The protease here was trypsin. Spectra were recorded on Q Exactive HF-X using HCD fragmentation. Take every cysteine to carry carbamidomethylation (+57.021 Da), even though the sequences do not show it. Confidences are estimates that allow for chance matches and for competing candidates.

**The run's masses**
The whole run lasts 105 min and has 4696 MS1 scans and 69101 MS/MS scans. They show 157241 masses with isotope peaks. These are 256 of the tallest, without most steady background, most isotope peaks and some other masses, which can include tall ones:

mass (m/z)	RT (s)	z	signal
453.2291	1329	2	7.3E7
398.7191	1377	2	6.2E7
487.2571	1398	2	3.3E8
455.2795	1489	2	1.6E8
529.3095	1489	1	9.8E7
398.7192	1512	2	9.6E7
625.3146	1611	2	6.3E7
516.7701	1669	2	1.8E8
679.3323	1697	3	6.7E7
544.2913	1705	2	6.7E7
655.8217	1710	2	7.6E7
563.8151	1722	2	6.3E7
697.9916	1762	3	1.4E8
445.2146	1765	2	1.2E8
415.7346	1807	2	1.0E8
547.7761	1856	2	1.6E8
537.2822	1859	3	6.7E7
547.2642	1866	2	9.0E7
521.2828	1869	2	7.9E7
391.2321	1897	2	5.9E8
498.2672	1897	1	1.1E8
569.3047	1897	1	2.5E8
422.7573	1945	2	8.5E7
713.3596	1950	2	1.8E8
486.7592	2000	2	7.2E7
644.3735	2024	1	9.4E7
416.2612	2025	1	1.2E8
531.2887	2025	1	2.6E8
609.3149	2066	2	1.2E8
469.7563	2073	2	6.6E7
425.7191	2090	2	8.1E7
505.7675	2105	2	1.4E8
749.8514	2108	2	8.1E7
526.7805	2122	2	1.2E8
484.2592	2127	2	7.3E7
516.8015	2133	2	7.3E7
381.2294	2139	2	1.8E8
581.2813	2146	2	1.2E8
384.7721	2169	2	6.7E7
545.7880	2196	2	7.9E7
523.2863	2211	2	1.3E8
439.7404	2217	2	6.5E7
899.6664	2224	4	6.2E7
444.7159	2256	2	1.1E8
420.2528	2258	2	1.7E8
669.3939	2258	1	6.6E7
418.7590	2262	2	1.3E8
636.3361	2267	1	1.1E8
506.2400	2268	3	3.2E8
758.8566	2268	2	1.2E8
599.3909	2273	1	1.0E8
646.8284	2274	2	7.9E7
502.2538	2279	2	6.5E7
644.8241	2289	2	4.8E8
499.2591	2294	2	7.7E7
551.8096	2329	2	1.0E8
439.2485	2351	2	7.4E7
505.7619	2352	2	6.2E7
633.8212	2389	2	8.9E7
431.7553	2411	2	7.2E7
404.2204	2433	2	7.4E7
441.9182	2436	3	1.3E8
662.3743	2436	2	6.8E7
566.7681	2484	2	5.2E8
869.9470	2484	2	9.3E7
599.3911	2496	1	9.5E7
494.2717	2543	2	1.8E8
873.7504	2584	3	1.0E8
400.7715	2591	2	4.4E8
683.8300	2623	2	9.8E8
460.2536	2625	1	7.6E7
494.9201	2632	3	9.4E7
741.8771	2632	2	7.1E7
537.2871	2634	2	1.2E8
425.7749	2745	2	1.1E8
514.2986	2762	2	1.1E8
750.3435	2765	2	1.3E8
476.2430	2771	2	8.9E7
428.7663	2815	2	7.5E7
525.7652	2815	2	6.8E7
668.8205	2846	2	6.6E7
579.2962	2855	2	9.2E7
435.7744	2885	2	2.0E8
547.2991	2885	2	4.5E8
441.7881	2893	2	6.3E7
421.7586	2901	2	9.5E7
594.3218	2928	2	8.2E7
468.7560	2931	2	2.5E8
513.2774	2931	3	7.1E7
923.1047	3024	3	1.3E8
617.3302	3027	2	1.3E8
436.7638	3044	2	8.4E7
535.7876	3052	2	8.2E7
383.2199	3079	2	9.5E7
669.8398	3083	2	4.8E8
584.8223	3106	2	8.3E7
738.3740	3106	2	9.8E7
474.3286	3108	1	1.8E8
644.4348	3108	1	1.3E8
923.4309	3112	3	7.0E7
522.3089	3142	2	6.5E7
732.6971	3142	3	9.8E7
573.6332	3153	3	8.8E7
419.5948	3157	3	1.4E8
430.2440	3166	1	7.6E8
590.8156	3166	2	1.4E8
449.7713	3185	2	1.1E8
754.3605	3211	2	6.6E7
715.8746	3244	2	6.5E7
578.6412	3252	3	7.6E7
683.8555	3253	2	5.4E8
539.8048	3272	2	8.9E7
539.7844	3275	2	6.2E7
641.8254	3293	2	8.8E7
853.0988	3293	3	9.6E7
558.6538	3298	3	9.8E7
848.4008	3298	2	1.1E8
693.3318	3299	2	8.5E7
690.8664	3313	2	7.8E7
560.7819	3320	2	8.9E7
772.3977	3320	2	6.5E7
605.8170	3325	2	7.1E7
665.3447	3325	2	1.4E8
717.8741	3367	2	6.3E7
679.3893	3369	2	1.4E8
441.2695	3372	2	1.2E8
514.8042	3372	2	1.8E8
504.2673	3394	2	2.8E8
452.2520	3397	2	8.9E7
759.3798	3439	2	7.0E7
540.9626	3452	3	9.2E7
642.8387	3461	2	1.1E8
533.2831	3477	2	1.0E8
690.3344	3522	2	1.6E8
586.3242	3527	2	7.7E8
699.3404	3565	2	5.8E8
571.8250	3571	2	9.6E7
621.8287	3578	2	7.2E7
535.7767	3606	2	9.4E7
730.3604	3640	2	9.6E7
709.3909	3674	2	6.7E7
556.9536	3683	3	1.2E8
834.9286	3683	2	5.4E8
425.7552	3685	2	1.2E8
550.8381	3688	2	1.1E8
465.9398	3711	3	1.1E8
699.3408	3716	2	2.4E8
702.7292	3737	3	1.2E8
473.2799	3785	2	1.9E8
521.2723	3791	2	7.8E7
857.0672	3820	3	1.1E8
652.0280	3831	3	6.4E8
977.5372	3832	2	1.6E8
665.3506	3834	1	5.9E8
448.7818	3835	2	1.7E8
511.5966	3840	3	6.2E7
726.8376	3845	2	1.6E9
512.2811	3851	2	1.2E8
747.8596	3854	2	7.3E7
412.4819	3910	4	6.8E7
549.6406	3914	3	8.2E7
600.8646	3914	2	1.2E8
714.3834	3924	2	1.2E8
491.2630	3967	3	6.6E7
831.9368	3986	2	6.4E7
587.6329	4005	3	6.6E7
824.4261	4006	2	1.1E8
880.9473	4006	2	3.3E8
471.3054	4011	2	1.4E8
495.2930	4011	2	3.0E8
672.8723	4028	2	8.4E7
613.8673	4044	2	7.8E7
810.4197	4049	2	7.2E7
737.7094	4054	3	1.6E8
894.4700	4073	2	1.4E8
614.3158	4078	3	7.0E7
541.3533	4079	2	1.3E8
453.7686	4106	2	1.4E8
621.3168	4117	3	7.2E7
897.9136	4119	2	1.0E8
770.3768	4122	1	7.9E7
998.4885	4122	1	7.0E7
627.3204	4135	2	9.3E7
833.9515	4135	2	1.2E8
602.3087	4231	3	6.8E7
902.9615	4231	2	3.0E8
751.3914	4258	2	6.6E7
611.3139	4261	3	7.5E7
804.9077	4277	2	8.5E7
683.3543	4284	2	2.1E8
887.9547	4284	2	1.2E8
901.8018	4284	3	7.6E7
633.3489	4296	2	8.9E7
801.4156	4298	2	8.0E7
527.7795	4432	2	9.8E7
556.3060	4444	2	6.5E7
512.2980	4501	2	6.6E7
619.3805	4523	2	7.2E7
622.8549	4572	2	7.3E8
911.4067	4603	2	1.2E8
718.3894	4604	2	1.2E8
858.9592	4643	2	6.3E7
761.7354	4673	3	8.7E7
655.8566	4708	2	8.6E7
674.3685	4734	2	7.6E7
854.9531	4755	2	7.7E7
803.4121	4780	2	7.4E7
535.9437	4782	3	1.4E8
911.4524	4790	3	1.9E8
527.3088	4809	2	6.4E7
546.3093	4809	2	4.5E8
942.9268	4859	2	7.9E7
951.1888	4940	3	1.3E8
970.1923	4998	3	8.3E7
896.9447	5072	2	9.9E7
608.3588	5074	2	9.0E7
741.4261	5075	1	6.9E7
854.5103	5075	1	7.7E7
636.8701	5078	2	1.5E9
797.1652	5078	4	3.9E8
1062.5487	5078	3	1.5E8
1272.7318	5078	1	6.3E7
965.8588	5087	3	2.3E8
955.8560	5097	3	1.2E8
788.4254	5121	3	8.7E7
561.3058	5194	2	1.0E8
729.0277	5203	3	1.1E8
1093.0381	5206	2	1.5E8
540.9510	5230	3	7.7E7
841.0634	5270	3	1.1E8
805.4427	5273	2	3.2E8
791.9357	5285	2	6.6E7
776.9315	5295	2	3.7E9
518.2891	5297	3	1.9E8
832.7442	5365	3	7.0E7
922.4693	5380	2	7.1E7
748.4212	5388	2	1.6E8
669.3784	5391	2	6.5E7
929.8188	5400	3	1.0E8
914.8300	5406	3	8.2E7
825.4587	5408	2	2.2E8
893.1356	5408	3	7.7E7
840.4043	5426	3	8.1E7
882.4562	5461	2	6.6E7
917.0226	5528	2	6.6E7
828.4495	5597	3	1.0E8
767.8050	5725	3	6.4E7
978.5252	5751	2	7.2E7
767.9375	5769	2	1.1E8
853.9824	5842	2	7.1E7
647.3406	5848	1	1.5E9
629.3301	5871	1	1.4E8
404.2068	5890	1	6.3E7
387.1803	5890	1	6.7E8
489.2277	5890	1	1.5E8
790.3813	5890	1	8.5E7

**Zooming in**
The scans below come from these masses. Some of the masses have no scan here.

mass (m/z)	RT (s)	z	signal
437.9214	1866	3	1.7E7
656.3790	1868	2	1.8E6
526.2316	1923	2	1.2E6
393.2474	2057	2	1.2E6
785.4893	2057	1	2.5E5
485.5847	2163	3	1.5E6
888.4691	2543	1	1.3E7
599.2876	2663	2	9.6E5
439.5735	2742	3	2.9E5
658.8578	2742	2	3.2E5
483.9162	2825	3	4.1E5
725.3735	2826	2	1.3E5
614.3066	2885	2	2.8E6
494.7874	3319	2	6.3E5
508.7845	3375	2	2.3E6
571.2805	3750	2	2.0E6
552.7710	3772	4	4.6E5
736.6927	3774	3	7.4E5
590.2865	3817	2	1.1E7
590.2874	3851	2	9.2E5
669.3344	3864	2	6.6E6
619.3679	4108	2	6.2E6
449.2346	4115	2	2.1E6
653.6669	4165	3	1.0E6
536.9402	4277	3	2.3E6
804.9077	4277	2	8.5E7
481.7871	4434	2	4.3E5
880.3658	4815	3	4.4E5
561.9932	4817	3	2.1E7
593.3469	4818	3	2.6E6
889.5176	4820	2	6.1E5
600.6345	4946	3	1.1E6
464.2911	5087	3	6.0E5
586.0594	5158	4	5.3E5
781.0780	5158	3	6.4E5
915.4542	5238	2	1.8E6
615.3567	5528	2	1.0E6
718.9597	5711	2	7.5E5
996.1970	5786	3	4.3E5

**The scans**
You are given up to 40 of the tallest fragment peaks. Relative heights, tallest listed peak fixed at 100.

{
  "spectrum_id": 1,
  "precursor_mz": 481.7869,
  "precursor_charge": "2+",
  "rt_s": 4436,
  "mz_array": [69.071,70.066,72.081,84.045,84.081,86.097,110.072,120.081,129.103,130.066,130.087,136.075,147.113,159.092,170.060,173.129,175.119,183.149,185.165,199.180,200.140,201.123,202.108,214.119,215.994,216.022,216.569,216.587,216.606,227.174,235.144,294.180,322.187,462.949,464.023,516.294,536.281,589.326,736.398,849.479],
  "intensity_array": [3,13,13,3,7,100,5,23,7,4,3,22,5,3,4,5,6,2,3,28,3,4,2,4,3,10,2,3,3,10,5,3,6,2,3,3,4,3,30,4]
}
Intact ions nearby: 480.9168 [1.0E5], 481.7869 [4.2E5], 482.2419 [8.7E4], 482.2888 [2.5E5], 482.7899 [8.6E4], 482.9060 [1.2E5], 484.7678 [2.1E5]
Annotation:
* 322.187 = y2 +RF
* 536.281 = y4 +VD
* 736.398 = y6 +SL
* 849.479 = y7 +L
* 227.174 = b2 +IL
* 199.180 = a2
* 173.129 = int(LS-CO)
* 201.123 = int(LS)
* 72.081 = immonium V
* 86.097 = immonium L/I
* 120.081 = immonium F
Likeliest peptide: ILSLVDRF
Estimated confidence: 55%

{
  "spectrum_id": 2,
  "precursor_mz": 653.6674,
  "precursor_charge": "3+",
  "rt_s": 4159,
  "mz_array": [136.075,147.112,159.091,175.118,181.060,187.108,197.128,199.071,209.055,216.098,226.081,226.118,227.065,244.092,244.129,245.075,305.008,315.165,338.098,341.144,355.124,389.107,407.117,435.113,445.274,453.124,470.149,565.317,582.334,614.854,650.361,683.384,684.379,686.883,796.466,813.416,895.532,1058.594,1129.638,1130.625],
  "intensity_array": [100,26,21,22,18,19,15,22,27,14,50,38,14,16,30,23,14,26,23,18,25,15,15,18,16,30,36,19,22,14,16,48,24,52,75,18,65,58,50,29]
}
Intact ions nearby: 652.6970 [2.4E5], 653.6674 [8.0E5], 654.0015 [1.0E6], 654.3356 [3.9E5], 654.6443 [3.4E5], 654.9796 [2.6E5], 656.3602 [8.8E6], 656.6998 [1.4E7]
Annotation:
* 147.112 = y1 +K
* 445.274 = y4 +QAV
* 582.334 = y5 +H
* 683.384 = y6 +T
* 796.466 = y7 +I
* 895.532 = y8 +V
* 1058.594 = y9 +Y
* 1129.638 = y10 +A
* 565.317 = y10^2
* 614.854 = y11^2 +V
* 686.883 = y13^2 +GS
* 244.092 = b2 +EN
* 226.081 = b2-H2O
* 227.065 = b2-NH3
* 355.124 = b3-H2O
* 470.149 = b4-H2O
* 216.098 = a2
* 187.108 = int(SV)
* 226.118 = int(VGS-H2O)
* 244.129 = int(VGS)
* 245.075 = int(ED)
* 315.165 = int(GSVA)
* 136.075 = immonium Y
Likeliest peptide: ENEDVGSVAYVITHQAVK
Estimated confidence: 99%

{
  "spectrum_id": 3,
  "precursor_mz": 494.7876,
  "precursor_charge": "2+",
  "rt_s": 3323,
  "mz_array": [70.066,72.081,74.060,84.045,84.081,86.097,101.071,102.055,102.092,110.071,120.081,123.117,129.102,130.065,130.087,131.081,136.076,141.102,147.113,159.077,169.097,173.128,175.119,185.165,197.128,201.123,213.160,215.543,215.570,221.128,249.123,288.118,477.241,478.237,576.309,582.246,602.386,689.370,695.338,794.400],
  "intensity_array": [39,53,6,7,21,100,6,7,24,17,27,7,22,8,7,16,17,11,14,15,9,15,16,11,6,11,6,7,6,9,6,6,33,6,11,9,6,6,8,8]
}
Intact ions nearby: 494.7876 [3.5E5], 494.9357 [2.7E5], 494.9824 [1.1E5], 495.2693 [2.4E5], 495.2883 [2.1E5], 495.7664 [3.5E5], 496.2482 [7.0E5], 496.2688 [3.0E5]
Annotation:
* 147.113 = y1 +K
* 602.386 = y6
* 159.077 = b2 +SA
* 288.118 = b3 +E
* 129.102 = y1-H2O
* 130.087 = y1-NH3
* 131.081 = a2
* 72.081 = immonium V
* 84.045 = immonium E-H2O
* 84.081 = immonium K-NH3
* 86.097 = immonium L/I
* 102.055 = immonium E
Likeliest peptide: SAEVSLAALK
Estimated confidence: 90%

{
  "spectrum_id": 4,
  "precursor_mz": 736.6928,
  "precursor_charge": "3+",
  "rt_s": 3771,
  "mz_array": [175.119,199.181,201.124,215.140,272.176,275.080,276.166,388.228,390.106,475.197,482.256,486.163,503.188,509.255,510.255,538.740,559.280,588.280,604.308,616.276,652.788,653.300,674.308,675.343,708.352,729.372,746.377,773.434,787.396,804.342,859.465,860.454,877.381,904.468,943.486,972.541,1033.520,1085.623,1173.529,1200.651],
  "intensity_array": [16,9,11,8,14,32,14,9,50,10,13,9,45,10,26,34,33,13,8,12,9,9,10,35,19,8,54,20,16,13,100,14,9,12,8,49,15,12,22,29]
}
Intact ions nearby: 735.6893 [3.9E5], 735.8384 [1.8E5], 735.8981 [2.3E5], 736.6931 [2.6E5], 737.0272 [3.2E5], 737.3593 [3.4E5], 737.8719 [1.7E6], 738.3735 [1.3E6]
Annotation: none
Likeliest peptide: unidentified

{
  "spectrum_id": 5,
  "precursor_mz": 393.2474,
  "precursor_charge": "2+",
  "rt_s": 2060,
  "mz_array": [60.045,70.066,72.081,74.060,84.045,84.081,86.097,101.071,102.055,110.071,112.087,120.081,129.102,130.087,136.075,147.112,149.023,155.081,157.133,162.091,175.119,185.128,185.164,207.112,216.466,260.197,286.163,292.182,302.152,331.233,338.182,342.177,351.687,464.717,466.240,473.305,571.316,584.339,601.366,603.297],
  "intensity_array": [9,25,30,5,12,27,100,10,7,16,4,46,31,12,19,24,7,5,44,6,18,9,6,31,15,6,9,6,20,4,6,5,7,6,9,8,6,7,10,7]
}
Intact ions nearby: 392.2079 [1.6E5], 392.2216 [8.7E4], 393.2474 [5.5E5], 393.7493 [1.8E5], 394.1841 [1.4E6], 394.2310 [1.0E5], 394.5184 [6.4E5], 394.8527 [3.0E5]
Annotation:
* 147.112 = y1 +K
* 260.197 = y2 +I
* 331.233 = y3 +A
* 473.305 = y5 +AA
* 601.366 = y6 +Q
* 185.128 = b2 +AL
* 129.102 = y1-H2O
* 130.087 = y1-NH3
* 584.339 = y6-NH3
* 157.133 = a2
* 342.177 = int(QAAA)
* 84.045 = immonium Q-NH3
* 84.081 = immonium K-NH3
* 86.097 = immonium L/I
* 101.071 = immonium Q
Likeliest peptide: ALQAAAIK
Estimated confidence: 90%

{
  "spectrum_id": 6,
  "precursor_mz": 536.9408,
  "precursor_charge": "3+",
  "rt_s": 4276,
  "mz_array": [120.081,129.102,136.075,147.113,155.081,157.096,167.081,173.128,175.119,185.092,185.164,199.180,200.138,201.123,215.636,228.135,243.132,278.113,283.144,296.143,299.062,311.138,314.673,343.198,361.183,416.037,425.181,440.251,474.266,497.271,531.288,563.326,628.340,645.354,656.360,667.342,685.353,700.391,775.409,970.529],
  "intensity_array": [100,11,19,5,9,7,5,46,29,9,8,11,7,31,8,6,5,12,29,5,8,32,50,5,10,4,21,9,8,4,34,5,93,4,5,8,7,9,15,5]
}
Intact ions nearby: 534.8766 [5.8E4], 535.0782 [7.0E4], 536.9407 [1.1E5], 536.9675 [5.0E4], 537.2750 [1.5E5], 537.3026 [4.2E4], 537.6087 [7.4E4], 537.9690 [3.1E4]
Annotation:
* 175.119 = y1 +R
* 361.183 = y3 +AD
* 474.266 = y4 +I
* 531.288 = y5 +G
* 628.340 = y6 +P
* 314.673 = y6^2
* 775.409 = y7 +F
* 201.123 = b2 +TV
* 440.251 = b5-H2O
* 497.271 = b6-H2O
* 685.353 = b8-H2O
* 173.128 = a2
* 155.081 = int(PG)
* 120.081 = immonium F
Likeliest peptide: TVLSGGSTMFPGIADR
Estimated confidence: 90%

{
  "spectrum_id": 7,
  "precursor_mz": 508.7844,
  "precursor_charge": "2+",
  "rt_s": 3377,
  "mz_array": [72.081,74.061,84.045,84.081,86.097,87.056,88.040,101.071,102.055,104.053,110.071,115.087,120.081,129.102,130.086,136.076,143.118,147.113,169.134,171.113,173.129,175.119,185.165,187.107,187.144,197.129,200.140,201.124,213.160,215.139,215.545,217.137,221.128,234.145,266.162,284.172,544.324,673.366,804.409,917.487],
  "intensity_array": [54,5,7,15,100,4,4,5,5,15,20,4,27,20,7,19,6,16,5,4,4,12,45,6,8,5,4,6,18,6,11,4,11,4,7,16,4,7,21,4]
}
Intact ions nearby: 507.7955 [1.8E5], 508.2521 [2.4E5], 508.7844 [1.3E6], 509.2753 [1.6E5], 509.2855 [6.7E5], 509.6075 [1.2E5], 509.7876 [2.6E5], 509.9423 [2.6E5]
Annotation:
* 147.113 = y1 +K
* 284.172 = y2 +H
* 544.324 = y4 +FI
* 673.366 = y5 +E
* 804.409 = y6 +M
* 917.487 = y7 +L
* 213.160 = b2 +VL
* 129.102 = y1-H2O
* 130.086 = y1-NH3
* 266.162 = y2-H2O
* 185.165 = a2
* 72.081 = immonium V
* 84.045 = immonium E-H2O
* 84.081 = immonium K-NH3
* 86.097 = immonium L/I
* 102.055 = immonium E
* 104.053 = immonium M
* 110.071 = immonium H
* 120.081 = immonium F
Likeliest peptide: VLMEFIHK
Estimated confidence: 99%

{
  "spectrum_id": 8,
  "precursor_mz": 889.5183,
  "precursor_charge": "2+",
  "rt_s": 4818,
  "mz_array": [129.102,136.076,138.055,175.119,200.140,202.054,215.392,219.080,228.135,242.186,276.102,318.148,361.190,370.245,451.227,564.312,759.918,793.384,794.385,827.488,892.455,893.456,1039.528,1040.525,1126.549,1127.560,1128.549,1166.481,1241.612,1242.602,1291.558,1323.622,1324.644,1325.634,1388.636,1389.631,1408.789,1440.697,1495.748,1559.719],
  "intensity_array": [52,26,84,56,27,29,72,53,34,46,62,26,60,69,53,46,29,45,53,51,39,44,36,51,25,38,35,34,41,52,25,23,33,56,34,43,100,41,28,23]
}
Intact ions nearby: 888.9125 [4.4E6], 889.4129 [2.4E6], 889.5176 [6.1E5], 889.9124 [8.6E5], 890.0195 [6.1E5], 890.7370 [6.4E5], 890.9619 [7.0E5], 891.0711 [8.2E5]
Annotation:
* 175.119 = y1 +R
* 827.488 = y7
* 1408.789 = y12
* 242.186 = b2 +LK
* 370.245 = b3 +Q
* 759.918 = y13-H2O^2
Likeliest peptide: LKQPELLEPLMPTIR
Estimated confidence: 90%

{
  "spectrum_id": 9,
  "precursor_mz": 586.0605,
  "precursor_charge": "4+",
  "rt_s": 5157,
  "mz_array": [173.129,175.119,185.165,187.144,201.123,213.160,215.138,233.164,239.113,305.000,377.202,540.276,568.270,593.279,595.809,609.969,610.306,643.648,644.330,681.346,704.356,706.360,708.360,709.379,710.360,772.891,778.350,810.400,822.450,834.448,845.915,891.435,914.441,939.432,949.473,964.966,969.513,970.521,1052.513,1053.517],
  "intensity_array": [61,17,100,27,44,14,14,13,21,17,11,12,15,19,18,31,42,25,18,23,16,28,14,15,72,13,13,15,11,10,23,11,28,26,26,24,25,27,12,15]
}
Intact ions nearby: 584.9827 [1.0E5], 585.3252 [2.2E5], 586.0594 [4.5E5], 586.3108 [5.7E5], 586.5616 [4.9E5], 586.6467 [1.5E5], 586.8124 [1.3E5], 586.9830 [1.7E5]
Annotation:
* 377.202 = y3 +TEK
* 593.279 = y5 +SE
* 706.360 = y6 +L
* 834.448 = y7 +K
* 949.473 = y8 +D
* 595.809 = y10^2 +LQ
* 845.915 = y14^2
* 914.441 = y15^2 +H
* 609.969 = y15^3
* 964.966 = y16^2 +T
* 643.648 = y16^3
* 681.346 = y17^3 +L
* 710.360 = y18^3 +S
* 213.160 = b2 +VI
* 772.891 = y13-NH3^2
* 185.165 = a2
* 173.129 = int(IS-CO)
* 187.144 = int(LT-CO)
* 201.123 = int(IS)
* 215.138 = int(LT)
* 239.113 = int(TH)
* 610.306 = y15^3 isotope
Likeliest peptide: VISLTHELEELQDKLSETEK
Estimated confidence: 99%

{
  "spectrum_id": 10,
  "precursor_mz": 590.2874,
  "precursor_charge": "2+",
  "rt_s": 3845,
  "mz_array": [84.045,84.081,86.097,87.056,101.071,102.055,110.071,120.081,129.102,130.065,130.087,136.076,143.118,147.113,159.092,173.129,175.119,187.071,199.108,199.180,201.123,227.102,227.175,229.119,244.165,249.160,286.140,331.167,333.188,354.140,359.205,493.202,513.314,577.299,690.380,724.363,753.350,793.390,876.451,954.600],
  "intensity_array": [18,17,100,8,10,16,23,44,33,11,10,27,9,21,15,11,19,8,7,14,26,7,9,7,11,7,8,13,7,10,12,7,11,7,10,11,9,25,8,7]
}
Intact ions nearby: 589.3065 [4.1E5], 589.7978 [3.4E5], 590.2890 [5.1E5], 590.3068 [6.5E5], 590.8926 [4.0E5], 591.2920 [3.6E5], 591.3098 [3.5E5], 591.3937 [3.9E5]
Annotation:
* 175.119 = y1 +R
* 690.380 = y6
* 876.451 = y7 +W
* 84.045 = immonium E-H2O
* 86.097 = immonium L/I
* 102.055 = immonium E
* 159.092 = immonium W
Likeliest peptide: SSEWSLLSDR
Estimated confidence: 90%

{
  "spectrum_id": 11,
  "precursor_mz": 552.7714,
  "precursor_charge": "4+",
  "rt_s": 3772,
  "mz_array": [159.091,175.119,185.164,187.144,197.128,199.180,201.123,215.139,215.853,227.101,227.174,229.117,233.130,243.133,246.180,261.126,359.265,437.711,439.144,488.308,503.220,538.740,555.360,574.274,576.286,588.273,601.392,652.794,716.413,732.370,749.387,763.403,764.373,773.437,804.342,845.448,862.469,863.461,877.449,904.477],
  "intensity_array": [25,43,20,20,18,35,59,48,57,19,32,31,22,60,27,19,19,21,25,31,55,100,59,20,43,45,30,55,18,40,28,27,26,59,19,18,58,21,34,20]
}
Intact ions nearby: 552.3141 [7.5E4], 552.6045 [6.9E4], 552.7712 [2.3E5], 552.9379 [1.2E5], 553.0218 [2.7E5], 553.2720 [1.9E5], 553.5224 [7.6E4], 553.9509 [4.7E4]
Annotation: none
Likeliest peptide: no confident match

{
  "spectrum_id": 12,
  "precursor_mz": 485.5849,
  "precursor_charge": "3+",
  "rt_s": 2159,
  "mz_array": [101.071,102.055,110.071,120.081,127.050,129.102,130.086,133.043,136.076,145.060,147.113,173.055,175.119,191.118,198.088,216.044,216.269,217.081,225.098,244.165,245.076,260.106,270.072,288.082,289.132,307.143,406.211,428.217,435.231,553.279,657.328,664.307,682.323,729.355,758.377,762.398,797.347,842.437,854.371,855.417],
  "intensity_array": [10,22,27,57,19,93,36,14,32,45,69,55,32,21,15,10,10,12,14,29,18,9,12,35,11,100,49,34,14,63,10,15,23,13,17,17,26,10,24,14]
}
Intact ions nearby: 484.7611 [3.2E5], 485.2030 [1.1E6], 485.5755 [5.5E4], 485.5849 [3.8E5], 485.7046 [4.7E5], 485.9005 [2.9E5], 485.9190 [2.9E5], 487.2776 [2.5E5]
Annotation:
* 147.113 = y1 +K
* 762.398 = y8
* 129.102 = y1-H2O
* 130.086 = y1-NH3
* 191.118 = a2
* 110.071 = immonium H
* 120.081 = immonium F
Likeliest peptide: AFHSHIDTAAASVK
Estimated confidence: 60%

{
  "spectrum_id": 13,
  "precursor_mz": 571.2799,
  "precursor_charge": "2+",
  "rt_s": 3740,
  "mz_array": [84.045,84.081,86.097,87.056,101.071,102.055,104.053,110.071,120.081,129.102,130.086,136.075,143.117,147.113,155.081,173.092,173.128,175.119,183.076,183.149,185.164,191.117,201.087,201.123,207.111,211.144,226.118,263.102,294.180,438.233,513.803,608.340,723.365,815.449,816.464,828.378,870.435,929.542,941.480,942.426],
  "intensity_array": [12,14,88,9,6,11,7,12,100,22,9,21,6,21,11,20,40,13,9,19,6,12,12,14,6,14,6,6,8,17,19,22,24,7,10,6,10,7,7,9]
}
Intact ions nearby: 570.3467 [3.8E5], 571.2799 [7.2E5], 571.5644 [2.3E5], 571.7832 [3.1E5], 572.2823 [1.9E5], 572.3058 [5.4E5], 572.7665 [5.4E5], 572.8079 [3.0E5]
Annotation:
* 147.113 = y1 +K
* 294.180 = y2 +F
* 438.233 = y4 +GS
* 608.340 = y6 +GI
* 723.365 = y7 +D
* 870.435 = y8 +F
* 941.480 = y9 +A
* 201.087 = b2 +EA
* 129.102 = y1-H2O
* 130.086 = y1-NH3
* 183.076 = b2-H2O
* 102.055 = a1
* 173.092 = a2
* 263.102 = int(FD)
* 84.045 = immonium E-H2O
* 84.081 = immonium K-NH3
* 86.097 = immonium L/I
* 120.081 = immonium F
Likeliest peptide: EAAFDGIGSFK
Estimated confidence: 99%

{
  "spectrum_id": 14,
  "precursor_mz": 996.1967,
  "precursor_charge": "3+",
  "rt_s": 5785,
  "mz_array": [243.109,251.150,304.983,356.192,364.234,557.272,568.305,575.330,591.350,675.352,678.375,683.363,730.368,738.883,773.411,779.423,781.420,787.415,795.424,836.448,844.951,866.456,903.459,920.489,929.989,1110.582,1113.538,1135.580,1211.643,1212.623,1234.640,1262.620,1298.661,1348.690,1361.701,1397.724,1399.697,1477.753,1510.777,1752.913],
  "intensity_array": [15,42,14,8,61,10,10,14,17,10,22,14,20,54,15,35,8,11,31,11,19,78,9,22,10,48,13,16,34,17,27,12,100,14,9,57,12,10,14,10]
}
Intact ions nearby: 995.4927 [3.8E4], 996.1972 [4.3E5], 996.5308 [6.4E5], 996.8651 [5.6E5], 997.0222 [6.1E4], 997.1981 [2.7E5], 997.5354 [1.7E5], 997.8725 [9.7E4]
Annotation:
* 591.350 = y5
* 678.375 = y6 +S
* 779.423 = y7 +T
* 1110.582 = y10 +IM(ox)A
* 1211.643 = y11 +T
* 1298.661 = y12 +S
* 1397.724 = y13 +V
* 1752.913 = y16 +NQL
* 251.150 = b2 +LH
* 364.234 = b3 +I
* 575.330 = b5 +PN
* 920.489 = b8 +PTF
* 1135.580 = b10 +SQ
* 568.305 = b10^2
* 1234.640 = b11 +V
* 1348.690 = b12 +N
* 738.883 = b13^2 +Q
* 795.424 = b14^2 +L
* 844.951 = b15^2 +V
* 903.459 = b8-NH3
* 730.368 = b13-NH3^2
* 836.448 = b15-NH3^2
* 929.989 = b17-H2O^2
* 243.109 = int(NQ)
* 356.192 = int(NQL)
* 557.272 = int(PNPTF)
Likeliest peptide: LHIPNPTFSQVNQLVSTIM(ox)ATSTTTLR
Estimated confidence: 99%

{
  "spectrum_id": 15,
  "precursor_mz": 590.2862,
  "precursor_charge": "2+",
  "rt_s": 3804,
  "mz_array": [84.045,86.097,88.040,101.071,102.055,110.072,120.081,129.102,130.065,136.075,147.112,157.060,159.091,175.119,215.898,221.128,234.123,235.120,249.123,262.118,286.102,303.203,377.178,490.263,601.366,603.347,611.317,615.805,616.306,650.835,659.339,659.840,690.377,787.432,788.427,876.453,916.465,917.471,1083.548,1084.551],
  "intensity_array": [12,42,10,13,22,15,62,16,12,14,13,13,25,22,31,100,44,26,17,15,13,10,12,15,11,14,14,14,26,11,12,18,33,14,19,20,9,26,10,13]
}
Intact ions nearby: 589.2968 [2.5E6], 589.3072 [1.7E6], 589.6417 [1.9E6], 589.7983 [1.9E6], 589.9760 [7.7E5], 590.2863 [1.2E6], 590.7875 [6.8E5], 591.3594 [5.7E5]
Same precursor as scan 10. The peaks in common include that scan's y1, y6 and y7.
Annotation:
* 175.119 = y1 +R
* 377.178 = y3 +SD
* 490.263 = y4 +L
* 603.347 = y5 +L
* 690.377 = y6 +S
* 876.453 = y7 +W
* 157.060 = b2-H2O
* 286.102 = b3-H2O
* 84.045 = immonium E-H2O
* 86.097 = immonium L/I
* 88.040 = immonium D
* 102.055 = immonium E
* 159.091 = immonium W
Likeliest peptide: SSEWSLLSDR
Estimated confidence: 99%

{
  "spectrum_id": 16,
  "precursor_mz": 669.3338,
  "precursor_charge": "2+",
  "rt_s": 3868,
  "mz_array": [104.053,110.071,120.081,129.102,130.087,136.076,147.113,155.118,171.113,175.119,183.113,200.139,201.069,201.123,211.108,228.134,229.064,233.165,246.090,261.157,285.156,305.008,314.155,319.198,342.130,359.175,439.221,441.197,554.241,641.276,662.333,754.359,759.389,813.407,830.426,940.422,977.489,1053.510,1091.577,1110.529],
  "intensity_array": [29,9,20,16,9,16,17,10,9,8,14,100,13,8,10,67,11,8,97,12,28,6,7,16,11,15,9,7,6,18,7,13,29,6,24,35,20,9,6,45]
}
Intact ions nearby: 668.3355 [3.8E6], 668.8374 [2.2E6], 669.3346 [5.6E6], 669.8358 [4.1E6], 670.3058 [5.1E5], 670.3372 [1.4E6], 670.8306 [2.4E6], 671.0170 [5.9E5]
Annotation:
* 147.113 = y1 +K
* 439.221 = y3 +YE
* 554.241 = y4 +D
* 641.276 = y5 +S
* 754.359 = y6 +L
* 940.422 = y8 +GE
* 1053.510 = y9 +L
* 1110.529 = y10 +G
* 228.134 = b2 +NL
* 285.156 = b3 +G
* 129.102 = y1-H2O
* 130.087 = y1-NH3
* 211.108 = b2-NH3
* 200.139 = a2
* 171.113 = int(LG)
* 183.113 = int(LS-H2O)
* 201.123 = int(LS)
* 136.076 = immonium Y
Likeliest peptide: NLGLGELSDYEK
Estimated confidence: 99%
Probable second peptide in the scan: MNIFAPDEVTAK, charge 2, m/z 668.34; its peaks: b2 246.090, y3 319.198, b3 359.175, y6 662.333, y7 759.389, y8 830.426, y9 977.489

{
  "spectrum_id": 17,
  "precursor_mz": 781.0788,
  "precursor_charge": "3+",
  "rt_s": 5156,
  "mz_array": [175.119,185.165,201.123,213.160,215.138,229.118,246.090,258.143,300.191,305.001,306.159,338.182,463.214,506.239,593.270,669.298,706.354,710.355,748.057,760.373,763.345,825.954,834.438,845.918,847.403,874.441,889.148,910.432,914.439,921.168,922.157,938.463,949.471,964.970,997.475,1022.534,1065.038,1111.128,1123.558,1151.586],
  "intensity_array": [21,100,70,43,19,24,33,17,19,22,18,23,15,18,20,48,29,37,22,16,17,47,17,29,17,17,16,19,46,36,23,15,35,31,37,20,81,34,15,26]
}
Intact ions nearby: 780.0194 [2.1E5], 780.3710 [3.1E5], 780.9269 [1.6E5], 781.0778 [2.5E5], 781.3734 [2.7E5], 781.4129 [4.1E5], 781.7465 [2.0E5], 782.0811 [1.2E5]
Same neutral mass as scan 9, in a different charge state and at about the same time. The peaks in common include scan 9's y5, y6, y7, y8, y14^2, y15^2, y16^2 and y18^3.
Annotation:
* 506.239 = y4
* 593.270 = y5 +S
* 706.354 = y6 +L
* 834.438 = y7 +K
* 949.471 = y8 +D
* 845.918 = y14^2
* 914.439 = y15^2 +H
* 964.970 = y16^2 +T
* 1065.038 = y18^2 +SL
* 710.355 = y18^3
* 213.160 = b2 +VI
* 300.191 = b3 +S
* 1022.534 = b9
* 1151.586 = b10 +E
* 258.143 = y2-H2O
* 185.165 = a2
* 201.123 = int(IS)
* 215.138 = int(LT)
Likeliest peptide: VISLTHELEELQDKLSETEK
Estimated confidence: 99%

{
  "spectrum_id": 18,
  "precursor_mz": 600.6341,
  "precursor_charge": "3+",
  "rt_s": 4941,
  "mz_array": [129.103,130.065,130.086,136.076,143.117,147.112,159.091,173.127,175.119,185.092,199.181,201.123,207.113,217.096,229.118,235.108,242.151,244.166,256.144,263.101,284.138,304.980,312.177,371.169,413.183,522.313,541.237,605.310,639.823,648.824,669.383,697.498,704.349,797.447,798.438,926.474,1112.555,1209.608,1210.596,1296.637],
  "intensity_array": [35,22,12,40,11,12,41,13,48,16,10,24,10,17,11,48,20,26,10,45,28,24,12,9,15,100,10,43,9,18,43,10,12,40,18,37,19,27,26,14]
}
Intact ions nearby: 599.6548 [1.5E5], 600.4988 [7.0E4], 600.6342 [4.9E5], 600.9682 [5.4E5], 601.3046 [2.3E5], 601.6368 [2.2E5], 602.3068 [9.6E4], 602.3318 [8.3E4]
Annotation:
* 175.119 = y1 +R
* 312.177 = y2 +H
* 522.313 = y4 +PL
* 669.383 = y5 +F
* 797.447 = y6 +Q
* 926.474 = y7 +E
* 1112.555 = y8 +W
* 1209.608 = y9 +P
* 605.310 = y9^2
* 1296.637 = y10 +S
* 648.824 = y10^2
* 263.101 = b2 +FD
* 639.823 = y10-H2O^2
* 704.349 = y11-NH3^2
* 235.108 = a2
* 185.092 = int(SP)
* 201.123 = int(DL-CO)
* 229.118 = int(DL)
* 242.151 = int(LQ)
* 256.144 = int(PW-CO)
* 284.138 = int(PW)
* 371.169 = int(SPW)
* 413.183 = int(PWE)
* 541.237 = int(PWEQ)
* 159.091 = immonium W
Likeliest peptide: FDLQSPWEQFPLHR
Estimated confidence: 99%

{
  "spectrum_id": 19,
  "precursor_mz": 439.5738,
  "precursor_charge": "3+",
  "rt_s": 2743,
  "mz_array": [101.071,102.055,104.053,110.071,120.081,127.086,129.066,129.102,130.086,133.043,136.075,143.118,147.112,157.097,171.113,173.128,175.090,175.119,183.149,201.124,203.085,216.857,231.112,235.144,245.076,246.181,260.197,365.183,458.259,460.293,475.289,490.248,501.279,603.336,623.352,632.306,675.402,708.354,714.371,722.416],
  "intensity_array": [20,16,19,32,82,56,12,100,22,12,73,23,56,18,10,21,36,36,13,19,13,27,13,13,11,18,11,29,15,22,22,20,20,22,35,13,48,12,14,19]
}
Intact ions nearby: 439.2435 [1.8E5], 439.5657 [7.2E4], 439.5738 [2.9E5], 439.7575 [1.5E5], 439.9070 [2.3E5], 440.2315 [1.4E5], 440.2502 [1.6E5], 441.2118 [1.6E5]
Annotation:
* 147.112 = y1 +K
* 246.181 = y2 +V
* 490.248 = y4 +DE
* 603.336 = y5 +L
* 458.259 = b4
* 714.371 = b6 +QQ
* 129.102 = y1-H2O
* 130.086 = y1-NH3
* 101.071 = immonium Q
* 102.055 = immonium E
Likeliest peptide: KSLEQQLDEVK
Estimated confidence: 95%

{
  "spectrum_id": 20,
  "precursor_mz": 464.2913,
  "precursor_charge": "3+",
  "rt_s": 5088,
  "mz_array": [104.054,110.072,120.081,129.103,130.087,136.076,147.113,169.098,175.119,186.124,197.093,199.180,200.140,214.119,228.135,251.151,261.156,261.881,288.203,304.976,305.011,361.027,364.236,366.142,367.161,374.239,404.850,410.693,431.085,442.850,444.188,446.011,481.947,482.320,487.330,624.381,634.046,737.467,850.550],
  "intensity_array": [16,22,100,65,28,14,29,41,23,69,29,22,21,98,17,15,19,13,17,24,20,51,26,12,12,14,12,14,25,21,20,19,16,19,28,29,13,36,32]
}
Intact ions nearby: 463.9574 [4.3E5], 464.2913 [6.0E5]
Annotation:
* 147.113 = y1 +K
* 261.156 = y2 +N
* 374.239 = y3 +L
* 487.330 = y4 +L
* 624.381 = y5 +H
* 737.467 = y6 +I
* 850.550 = y7 +L
* 482.320 = y8^2 +L
* 214.119 = b2 +VN
* 129.103 = y1-H2O
* 130.087 = y1-NH3
* 197.093 = b2-NH3
* 186.124 = a2
* 200.140 = int(NL-CO)
* 228.135 = int(NL)
* 251.151 = int(IH)
* 364.236 = int(LIH)
* 110.072 = immonium H
Likeliest peptide: VNVNLLIHLLNK at M+1
Estimated confidence: 98%

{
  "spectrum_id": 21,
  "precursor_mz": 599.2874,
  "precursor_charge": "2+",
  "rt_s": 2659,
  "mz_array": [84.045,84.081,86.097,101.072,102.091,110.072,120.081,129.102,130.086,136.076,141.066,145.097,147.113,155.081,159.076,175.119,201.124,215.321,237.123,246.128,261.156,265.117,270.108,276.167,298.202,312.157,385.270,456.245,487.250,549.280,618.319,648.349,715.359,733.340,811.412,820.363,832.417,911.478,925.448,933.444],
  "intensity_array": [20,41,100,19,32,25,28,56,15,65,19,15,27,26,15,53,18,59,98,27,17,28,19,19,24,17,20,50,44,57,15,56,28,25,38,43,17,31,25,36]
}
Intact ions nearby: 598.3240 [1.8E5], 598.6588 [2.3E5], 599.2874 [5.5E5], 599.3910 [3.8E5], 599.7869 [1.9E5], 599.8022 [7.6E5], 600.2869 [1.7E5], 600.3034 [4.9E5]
Annotation:
* 175.119 = y1 +R
* 276.167 = y2 +T
* 549.280 = y4 +CL
* 648.349 = y5 +V
* 811.412 = y6 +Y
* 925.448 = y7 +N
* 86.097 = immonium L/I
* 136.076 = immonium Y
Likeliest peptide: GGASNYVCLTR
Estimated confidence: 99%

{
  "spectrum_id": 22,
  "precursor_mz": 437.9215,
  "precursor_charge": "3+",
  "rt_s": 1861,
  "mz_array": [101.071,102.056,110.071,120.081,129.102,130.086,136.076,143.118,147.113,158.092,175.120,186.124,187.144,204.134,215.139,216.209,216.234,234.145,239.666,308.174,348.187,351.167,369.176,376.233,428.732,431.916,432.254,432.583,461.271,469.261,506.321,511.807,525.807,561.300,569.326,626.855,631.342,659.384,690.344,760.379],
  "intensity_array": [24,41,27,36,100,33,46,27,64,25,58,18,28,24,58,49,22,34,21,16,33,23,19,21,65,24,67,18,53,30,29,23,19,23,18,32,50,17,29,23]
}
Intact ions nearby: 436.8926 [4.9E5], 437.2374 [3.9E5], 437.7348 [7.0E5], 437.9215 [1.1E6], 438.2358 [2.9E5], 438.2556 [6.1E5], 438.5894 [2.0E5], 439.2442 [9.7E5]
Annotation:
* 175.120 = y1 +R
* 432.254 = y4 +GIS
* 561.300 = y5 +E
* 690.344 = y6 +E
* 376.233 = b6^2
* 469.261 = b8^2 +EG
* 525.807 = b9^2 +I
* 569.326 = b10^2 +S
* 158.092 = y1-NH3
* 506.321 = b4-NH3
* 431.916 = p-H2O^3
* 102.056 = immonium E
Likeliest peptide: RRPIVEEGISR
Estimated confidence: 99%

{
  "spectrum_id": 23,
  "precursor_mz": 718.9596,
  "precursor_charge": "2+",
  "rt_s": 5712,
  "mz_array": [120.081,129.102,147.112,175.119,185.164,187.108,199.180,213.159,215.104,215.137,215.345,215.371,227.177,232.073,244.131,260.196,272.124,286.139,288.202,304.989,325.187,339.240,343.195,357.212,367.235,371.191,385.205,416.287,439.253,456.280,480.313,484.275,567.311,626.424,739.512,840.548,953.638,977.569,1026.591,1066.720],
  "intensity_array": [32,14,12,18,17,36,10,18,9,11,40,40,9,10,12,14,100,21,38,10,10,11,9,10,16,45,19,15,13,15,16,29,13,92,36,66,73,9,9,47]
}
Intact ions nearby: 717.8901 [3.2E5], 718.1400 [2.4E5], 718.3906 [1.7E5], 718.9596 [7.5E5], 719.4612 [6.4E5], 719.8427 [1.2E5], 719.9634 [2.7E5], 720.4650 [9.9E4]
Annotation:
* 147.112 = y1 +K
* 260.196 = y2 +L
* 416.287 = y4 +GV
* 626.424 = y6 +PL
* 739.512 = y7 +L
* 840.548 = y8 +T
* 953.638 = y9 +I
* 1066.720 = y10 +L
* 272.124 = b3 +GDV
* 371.191 = b4 +V
* 484.275 = b5 +L
* 129.102 = y1-H2O
* 244.131 = a3
* 343.195 = a4
* 456.280 = a5
* 185.164 = int(VL-CO)
* 187.108 = int(DV-CO)
* 199.180 = int(LI-CO)
* 213.159 = int(VL)
* 215.104 = int(DV)
* 215.137 = int(IT)
* 227.177 = int(LI)
* 367.235 = int(PLGV)
Likeliest peptide: GDVVLITLPLGVLK
Estimated confidence: 99%

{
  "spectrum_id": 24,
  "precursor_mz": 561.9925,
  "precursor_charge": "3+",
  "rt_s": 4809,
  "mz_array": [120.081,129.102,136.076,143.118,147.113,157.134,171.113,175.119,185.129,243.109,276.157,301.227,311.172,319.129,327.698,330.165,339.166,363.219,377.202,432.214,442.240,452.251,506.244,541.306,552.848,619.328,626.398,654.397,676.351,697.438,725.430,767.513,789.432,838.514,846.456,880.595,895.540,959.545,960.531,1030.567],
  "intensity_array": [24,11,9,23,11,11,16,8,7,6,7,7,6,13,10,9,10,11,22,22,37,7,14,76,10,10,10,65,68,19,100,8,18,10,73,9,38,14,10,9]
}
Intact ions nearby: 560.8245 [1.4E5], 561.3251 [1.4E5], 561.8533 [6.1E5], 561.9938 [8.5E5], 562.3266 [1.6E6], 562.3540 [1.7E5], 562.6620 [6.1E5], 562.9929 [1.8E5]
Annotation: none
Likeliest peptide: not identified

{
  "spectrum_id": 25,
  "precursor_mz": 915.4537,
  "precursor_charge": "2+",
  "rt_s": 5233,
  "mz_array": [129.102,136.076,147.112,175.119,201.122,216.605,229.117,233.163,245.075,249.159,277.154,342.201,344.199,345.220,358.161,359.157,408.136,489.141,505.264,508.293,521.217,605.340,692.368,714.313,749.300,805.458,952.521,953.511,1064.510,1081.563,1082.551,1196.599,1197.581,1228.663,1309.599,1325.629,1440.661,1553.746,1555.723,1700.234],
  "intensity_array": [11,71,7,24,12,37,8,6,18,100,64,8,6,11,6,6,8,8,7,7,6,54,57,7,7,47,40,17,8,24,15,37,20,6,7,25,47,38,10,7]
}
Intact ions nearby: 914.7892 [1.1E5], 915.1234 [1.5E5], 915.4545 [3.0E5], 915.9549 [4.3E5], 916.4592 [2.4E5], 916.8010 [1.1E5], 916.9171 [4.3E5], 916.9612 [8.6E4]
Annotation:
* 175.119 = y1 +R
* 345.220 = y3 +GI
* 508.293 = y4 +Y
* 605.340 = y5 +P
* 692.368 = y6 +S
* 805.458 = y7 +L
* 952.521 = y8 +F
* 1081.563 = y9 +E
* 1196.599 = y10 +D
* 1325.629 = y11 +E
* 1440.661 = y12 +D
* 1553.746 = y13 +L
* 277.154 = b2 +YL
* 505.264 = b4 +LD
* 249.159 = a2
* 201.122 = int(LS)
* 229.117 = int(LD)
* 245.075 = int(DE)
* 342.201 = int(LLD)
* 358.161 = int(LDE)
* 136.076 = immonium Y
Likeliest peptide: YLLDEDEFLSPYGIR
Estimated confidence: 99%

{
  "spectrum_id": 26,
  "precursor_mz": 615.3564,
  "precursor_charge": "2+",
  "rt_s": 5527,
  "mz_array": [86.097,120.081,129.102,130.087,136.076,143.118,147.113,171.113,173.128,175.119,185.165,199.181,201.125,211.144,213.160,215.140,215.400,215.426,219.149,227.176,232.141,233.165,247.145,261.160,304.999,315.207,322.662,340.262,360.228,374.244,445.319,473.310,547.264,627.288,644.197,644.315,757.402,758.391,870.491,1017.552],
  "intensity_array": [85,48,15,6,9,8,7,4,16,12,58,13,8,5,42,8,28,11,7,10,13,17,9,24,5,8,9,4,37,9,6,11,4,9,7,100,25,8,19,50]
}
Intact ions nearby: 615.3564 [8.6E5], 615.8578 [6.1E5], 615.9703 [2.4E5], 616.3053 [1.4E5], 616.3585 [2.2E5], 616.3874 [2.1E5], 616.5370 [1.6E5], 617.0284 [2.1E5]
Annotation:
* 175.119 = y1 +R
* 232.141 = y2 +G
* 547.264 = y4 +WE
* 644.315 = y5 +P
* 322.662 = y5^2
* 757.402 = y6 +L
* 870.491 = y7 +L
* 1017.552 = y8 +F
* 213.160 = b2 +IV
* 360.228 = b3 +F
* 473.310 = b4 +L
* 627.288 = y5-NH3
* 185.165 = a2
* 445.319 = a4
* 199.181 = int(LL-CO)
* 211.144 = int(LP)
* 219.149 = int(VF-CO)
* 227.176 = int(LL)
* 233.165 = int(FL-CO)
* 247.145 = int(VF)
* 261.160 = int(FL)
* 374.244 = int(FLL)
* 86.097 = immonium L/I
* 120.081 = immonium F
Likeliest peptide: IVFLLPWEGR
Estimated confidence: 99%

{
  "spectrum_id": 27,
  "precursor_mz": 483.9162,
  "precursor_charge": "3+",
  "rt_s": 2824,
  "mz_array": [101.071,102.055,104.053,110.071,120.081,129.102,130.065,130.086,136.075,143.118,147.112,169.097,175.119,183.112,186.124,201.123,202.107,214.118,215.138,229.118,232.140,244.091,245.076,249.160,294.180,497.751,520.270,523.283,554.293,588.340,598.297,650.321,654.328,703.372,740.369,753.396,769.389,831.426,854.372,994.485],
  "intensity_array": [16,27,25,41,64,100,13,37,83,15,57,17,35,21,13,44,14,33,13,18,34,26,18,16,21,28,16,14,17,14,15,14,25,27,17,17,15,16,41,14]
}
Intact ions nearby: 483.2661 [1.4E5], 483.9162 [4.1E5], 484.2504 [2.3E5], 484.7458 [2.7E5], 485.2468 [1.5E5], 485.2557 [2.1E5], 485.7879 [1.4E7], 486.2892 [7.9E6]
Annotation:
* 175.119 = y1 +R
* 232.140 = y2 +G
* 588.340 = y5 +LKD
* 703.372 = y6 +D
* 831.426 = y7 +Q
* 994.485 = y8 +Y
* 497.751 = y8^2
* 554.293 = y9^2 +L
* 214.118 = b2 +VN
* 186.124 = a2
* 101.071 = immonium Q
* 102.055 = immonium E
* 136.075 = immonium Y
Likeliest peptide: VNELYQDLKDGR
Estimated confidence: 99%

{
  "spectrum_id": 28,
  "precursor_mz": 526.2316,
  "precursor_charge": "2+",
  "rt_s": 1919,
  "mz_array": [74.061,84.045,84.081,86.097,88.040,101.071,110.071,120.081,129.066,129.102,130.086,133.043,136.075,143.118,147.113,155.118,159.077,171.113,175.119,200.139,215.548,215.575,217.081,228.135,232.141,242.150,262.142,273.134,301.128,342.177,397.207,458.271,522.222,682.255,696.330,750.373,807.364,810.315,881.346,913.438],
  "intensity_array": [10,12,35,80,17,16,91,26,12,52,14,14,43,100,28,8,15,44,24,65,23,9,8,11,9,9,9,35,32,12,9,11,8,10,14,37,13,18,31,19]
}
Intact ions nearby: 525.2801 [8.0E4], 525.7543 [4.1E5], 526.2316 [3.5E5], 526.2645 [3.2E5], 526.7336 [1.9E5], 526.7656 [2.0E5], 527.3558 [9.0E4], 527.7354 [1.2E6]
Annotation:
* 147.113 = y1 +K
* 262.142 = y2 +D
* 522.222 = y4 +ME
* 682.255 = y5 +C
* 810.315 = y7 +GA
* 881.346 = y8 +A
* 171.113 = b2 +GI
* 242.150 = b3 +A
* 129.102 = y1-H2O
* 130.086 = y1-NH3
* 143.118 = a2
* 84.045 = immonium E-H2O
* 84.081 = immonium K-NH3
* 86.097 = immonium L/I
* 88.040 = immonium D
* 133.043 = immonium C(cam)
Likeliest peptide: GIAGACMEDK
Estimated confidence: 99%

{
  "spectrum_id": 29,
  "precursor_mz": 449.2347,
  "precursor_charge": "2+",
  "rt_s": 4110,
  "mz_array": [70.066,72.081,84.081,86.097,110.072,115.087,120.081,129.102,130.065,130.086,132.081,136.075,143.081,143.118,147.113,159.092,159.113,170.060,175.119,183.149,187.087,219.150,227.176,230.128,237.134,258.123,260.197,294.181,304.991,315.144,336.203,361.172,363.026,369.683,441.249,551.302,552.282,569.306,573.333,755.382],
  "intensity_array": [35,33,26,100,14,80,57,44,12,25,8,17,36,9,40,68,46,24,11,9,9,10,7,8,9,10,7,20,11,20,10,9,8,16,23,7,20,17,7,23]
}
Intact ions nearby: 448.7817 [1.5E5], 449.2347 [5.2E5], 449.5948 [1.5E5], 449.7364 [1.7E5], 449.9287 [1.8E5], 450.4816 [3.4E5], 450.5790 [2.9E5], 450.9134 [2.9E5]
Annotation:
* 147.113 = y1 +K
* 294.181 = y2 +F
* 441.249 = y3 +F
* 569.306 = y4 +Q
* 755.382 = y5 +W
* 143.081 = b2 +AA
* 129.102 = y1-H2O
* 130.086 = y1-NH3
* 552.282 = y4-NH3
* 369.683 = y5-NH3^2
* 115.087 = a2
* 230.128 = int(AW-CO)
* 258.123 = int(AW)
* 315.144 = int(WQ)
* 84.081 = immonium K-NH3
* 120.081 = immonium F
* 159.092 = immonium W
Likeliest peptide: AAWQFFK
Estimated confidence: 99%

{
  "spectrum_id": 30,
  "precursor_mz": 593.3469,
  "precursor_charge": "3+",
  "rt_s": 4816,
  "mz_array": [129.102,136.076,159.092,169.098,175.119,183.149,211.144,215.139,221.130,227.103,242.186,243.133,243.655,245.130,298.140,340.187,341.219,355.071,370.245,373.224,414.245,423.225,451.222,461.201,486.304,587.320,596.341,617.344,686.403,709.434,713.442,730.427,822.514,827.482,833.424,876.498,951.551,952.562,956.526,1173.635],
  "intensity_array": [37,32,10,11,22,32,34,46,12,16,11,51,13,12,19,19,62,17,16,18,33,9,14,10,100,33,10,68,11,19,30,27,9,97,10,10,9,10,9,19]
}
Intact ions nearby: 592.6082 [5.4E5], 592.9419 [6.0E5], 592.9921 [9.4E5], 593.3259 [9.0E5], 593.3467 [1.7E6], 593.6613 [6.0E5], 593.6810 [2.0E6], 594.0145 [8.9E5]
The same neutral mass as scan 8, in a different charge state and at about the same time. Recurring here: that scan's b2, b3, y1 and y7.
Annotation:
* 175.119 = y1 +R
* 486.304 = y4 +PTI
* 243.655 = y4^2
* 617.344 = y5 +M
* 730.427 = y6 +L
* 827.482 = y7 +P
* 414.245 = y7^2
* 956.526 = y8 +E
* 242.186 = b2 +LK
* 370.245 = b3 +Q
* 596.341 = b5 +PE
* 822.514 = b7 +LL
* 951.551 = b8 +E
* 183.149 = int(PL-CO)
* 211.144 = int(PL)
* 215.139 = int(TI)
* 227.103 = int(PE)
* 243.133 = int(EL)
* 245.130 = int(LM)
* 340.187 = int(PEL)
* 952.562 = b8 isotope
Likeliest peptide: LKQPELLEPLMPTIR
Estimated confidence: 99%

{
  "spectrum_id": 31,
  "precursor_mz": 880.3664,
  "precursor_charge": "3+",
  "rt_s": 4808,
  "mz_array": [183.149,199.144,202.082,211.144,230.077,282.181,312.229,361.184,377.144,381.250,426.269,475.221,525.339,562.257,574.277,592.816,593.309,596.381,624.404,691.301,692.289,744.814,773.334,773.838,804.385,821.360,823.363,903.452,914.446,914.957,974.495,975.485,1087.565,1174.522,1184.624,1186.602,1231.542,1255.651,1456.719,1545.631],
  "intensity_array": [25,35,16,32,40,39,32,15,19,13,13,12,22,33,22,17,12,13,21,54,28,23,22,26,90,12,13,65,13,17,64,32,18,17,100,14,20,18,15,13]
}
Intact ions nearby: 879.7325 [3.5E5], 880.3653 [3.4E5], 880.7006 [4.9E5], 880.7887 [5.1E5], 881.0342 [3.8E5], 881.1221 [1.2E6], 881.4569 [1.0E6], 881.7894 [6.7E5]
Annotation:
* 574.277 = y4
* 1174.522 = y9
* 1231.542 = y10 +G
* 744.814 = y12^2 +PC
* 1545.631 = y13 +G
* 773.334 = y13^2
* 230.077 = b2 +DN
* 377.144 = b3 +F
* 202.082 = a2
* 773.838 = y13^2 isotope
Likeliest peptide: DNFWEMGDVGPCGPCTEIHFDR
Estimated confidence: 90%

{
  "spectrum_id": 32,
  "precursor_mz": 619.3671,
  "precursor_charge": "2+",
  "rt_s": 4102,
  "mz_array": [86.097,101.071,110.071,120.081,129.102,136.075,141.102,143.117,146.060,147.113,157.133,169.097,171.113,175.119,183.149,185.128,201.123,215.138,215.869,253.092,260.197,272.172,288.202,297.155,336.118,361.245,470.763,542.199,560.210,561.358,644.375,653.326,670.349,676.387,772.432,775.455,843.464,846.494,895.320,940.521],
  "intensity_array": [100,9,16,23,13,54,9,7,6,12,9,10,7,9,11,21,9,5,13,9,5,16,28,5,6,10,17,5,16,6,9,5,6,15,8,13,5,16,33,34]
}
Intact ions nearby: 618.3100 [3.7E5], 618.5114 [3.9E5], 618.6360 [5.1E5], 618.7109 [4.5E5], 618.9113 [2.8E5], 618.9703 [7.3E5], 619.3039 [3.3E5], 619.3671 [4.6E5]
Annotation:
* 175.119 = y1 +R
* 288.202 = y2 +I
* 644.375 = y6
* 772.432 = y7 +Q
* 843.464 = y8 +A
* 940.521 = y9 +P
* 470.763 = y9^2
* 185.128 = b2 +LA
* 157.133 = a2
* 297.155 = int(PAQ)
* 86.097 = immonium L/I
* 101.071 = immonium Q
Likeliest peptide: LAIPAQGIADIR
Estimated confidence: 99%

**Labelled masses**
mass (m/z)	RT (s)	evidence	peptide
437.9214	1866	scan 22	RRPIVEEGISR
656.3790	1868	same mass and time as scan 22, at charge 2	RRPIVEEGISR
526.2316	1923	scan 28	GIAGACMEDK
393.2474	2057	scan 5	ALQAAAIK
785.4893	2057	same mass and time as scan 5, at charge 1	ALQAAAIK
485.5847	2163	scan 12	AFHSHIDTAAASVK (uncertain)
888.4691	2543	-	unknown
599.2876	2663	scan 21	GGASNYVCLTR
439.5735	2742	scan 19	KSLEQQLDEVK
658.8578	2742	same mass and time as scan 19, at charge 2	KSLEQQLDEVK
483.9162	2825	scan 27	VNELYQDLKDGR
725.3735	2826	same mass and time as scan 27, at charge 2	VNELYQDLKDGR
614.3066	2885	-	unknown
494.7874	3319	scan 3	SAEVSLAALK
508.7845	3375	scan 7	VLMEFIHK
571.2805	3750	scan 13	EAAFDGIGSFK
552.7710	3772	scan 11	unknown
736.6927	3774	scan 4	unknown
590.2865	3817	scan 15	SSEWSLLSDR
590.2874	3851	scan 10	SSEWSLLSDR
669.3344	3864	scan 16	NLGLGELSDYEK
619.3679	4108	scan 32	LAIPAQGIADIR
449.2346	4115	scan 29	AAWQFFK
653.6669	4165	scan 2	ENEDVGSVAYVITHQAVK
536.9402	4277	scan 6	TVLSGGSTMFPGIADR
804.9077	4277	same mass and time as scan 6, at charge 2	TVLSGGSTMFPGIADR
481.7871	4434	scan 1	ILSLVDRF (uncertain)
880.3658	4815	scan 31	DNFWEMGDVGPCGPCTEIHFDR
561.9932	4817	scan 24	unknown
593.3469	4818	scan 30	LKQPELLEPLMPTIR
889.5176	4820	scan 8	LKQPELLEPLMPTIR
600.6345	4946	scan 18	FDLQSPWEQFPLHR
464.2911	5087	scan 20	VNVNLLIHLLNK at M+1
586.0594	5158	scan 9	VISLTHELEELQDKLSETEK
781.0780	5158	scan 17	VISLTHELEELQDKLSETEK
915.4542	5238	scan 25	YLLDEDEFLSPYGIR
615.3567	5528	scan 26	IVFLLPWEGR
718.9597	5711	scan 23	GDVVLITLPLGVLK
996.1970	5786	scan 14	LHIPNPTFSQVNQLVSTIM(ox)ATSTTTLR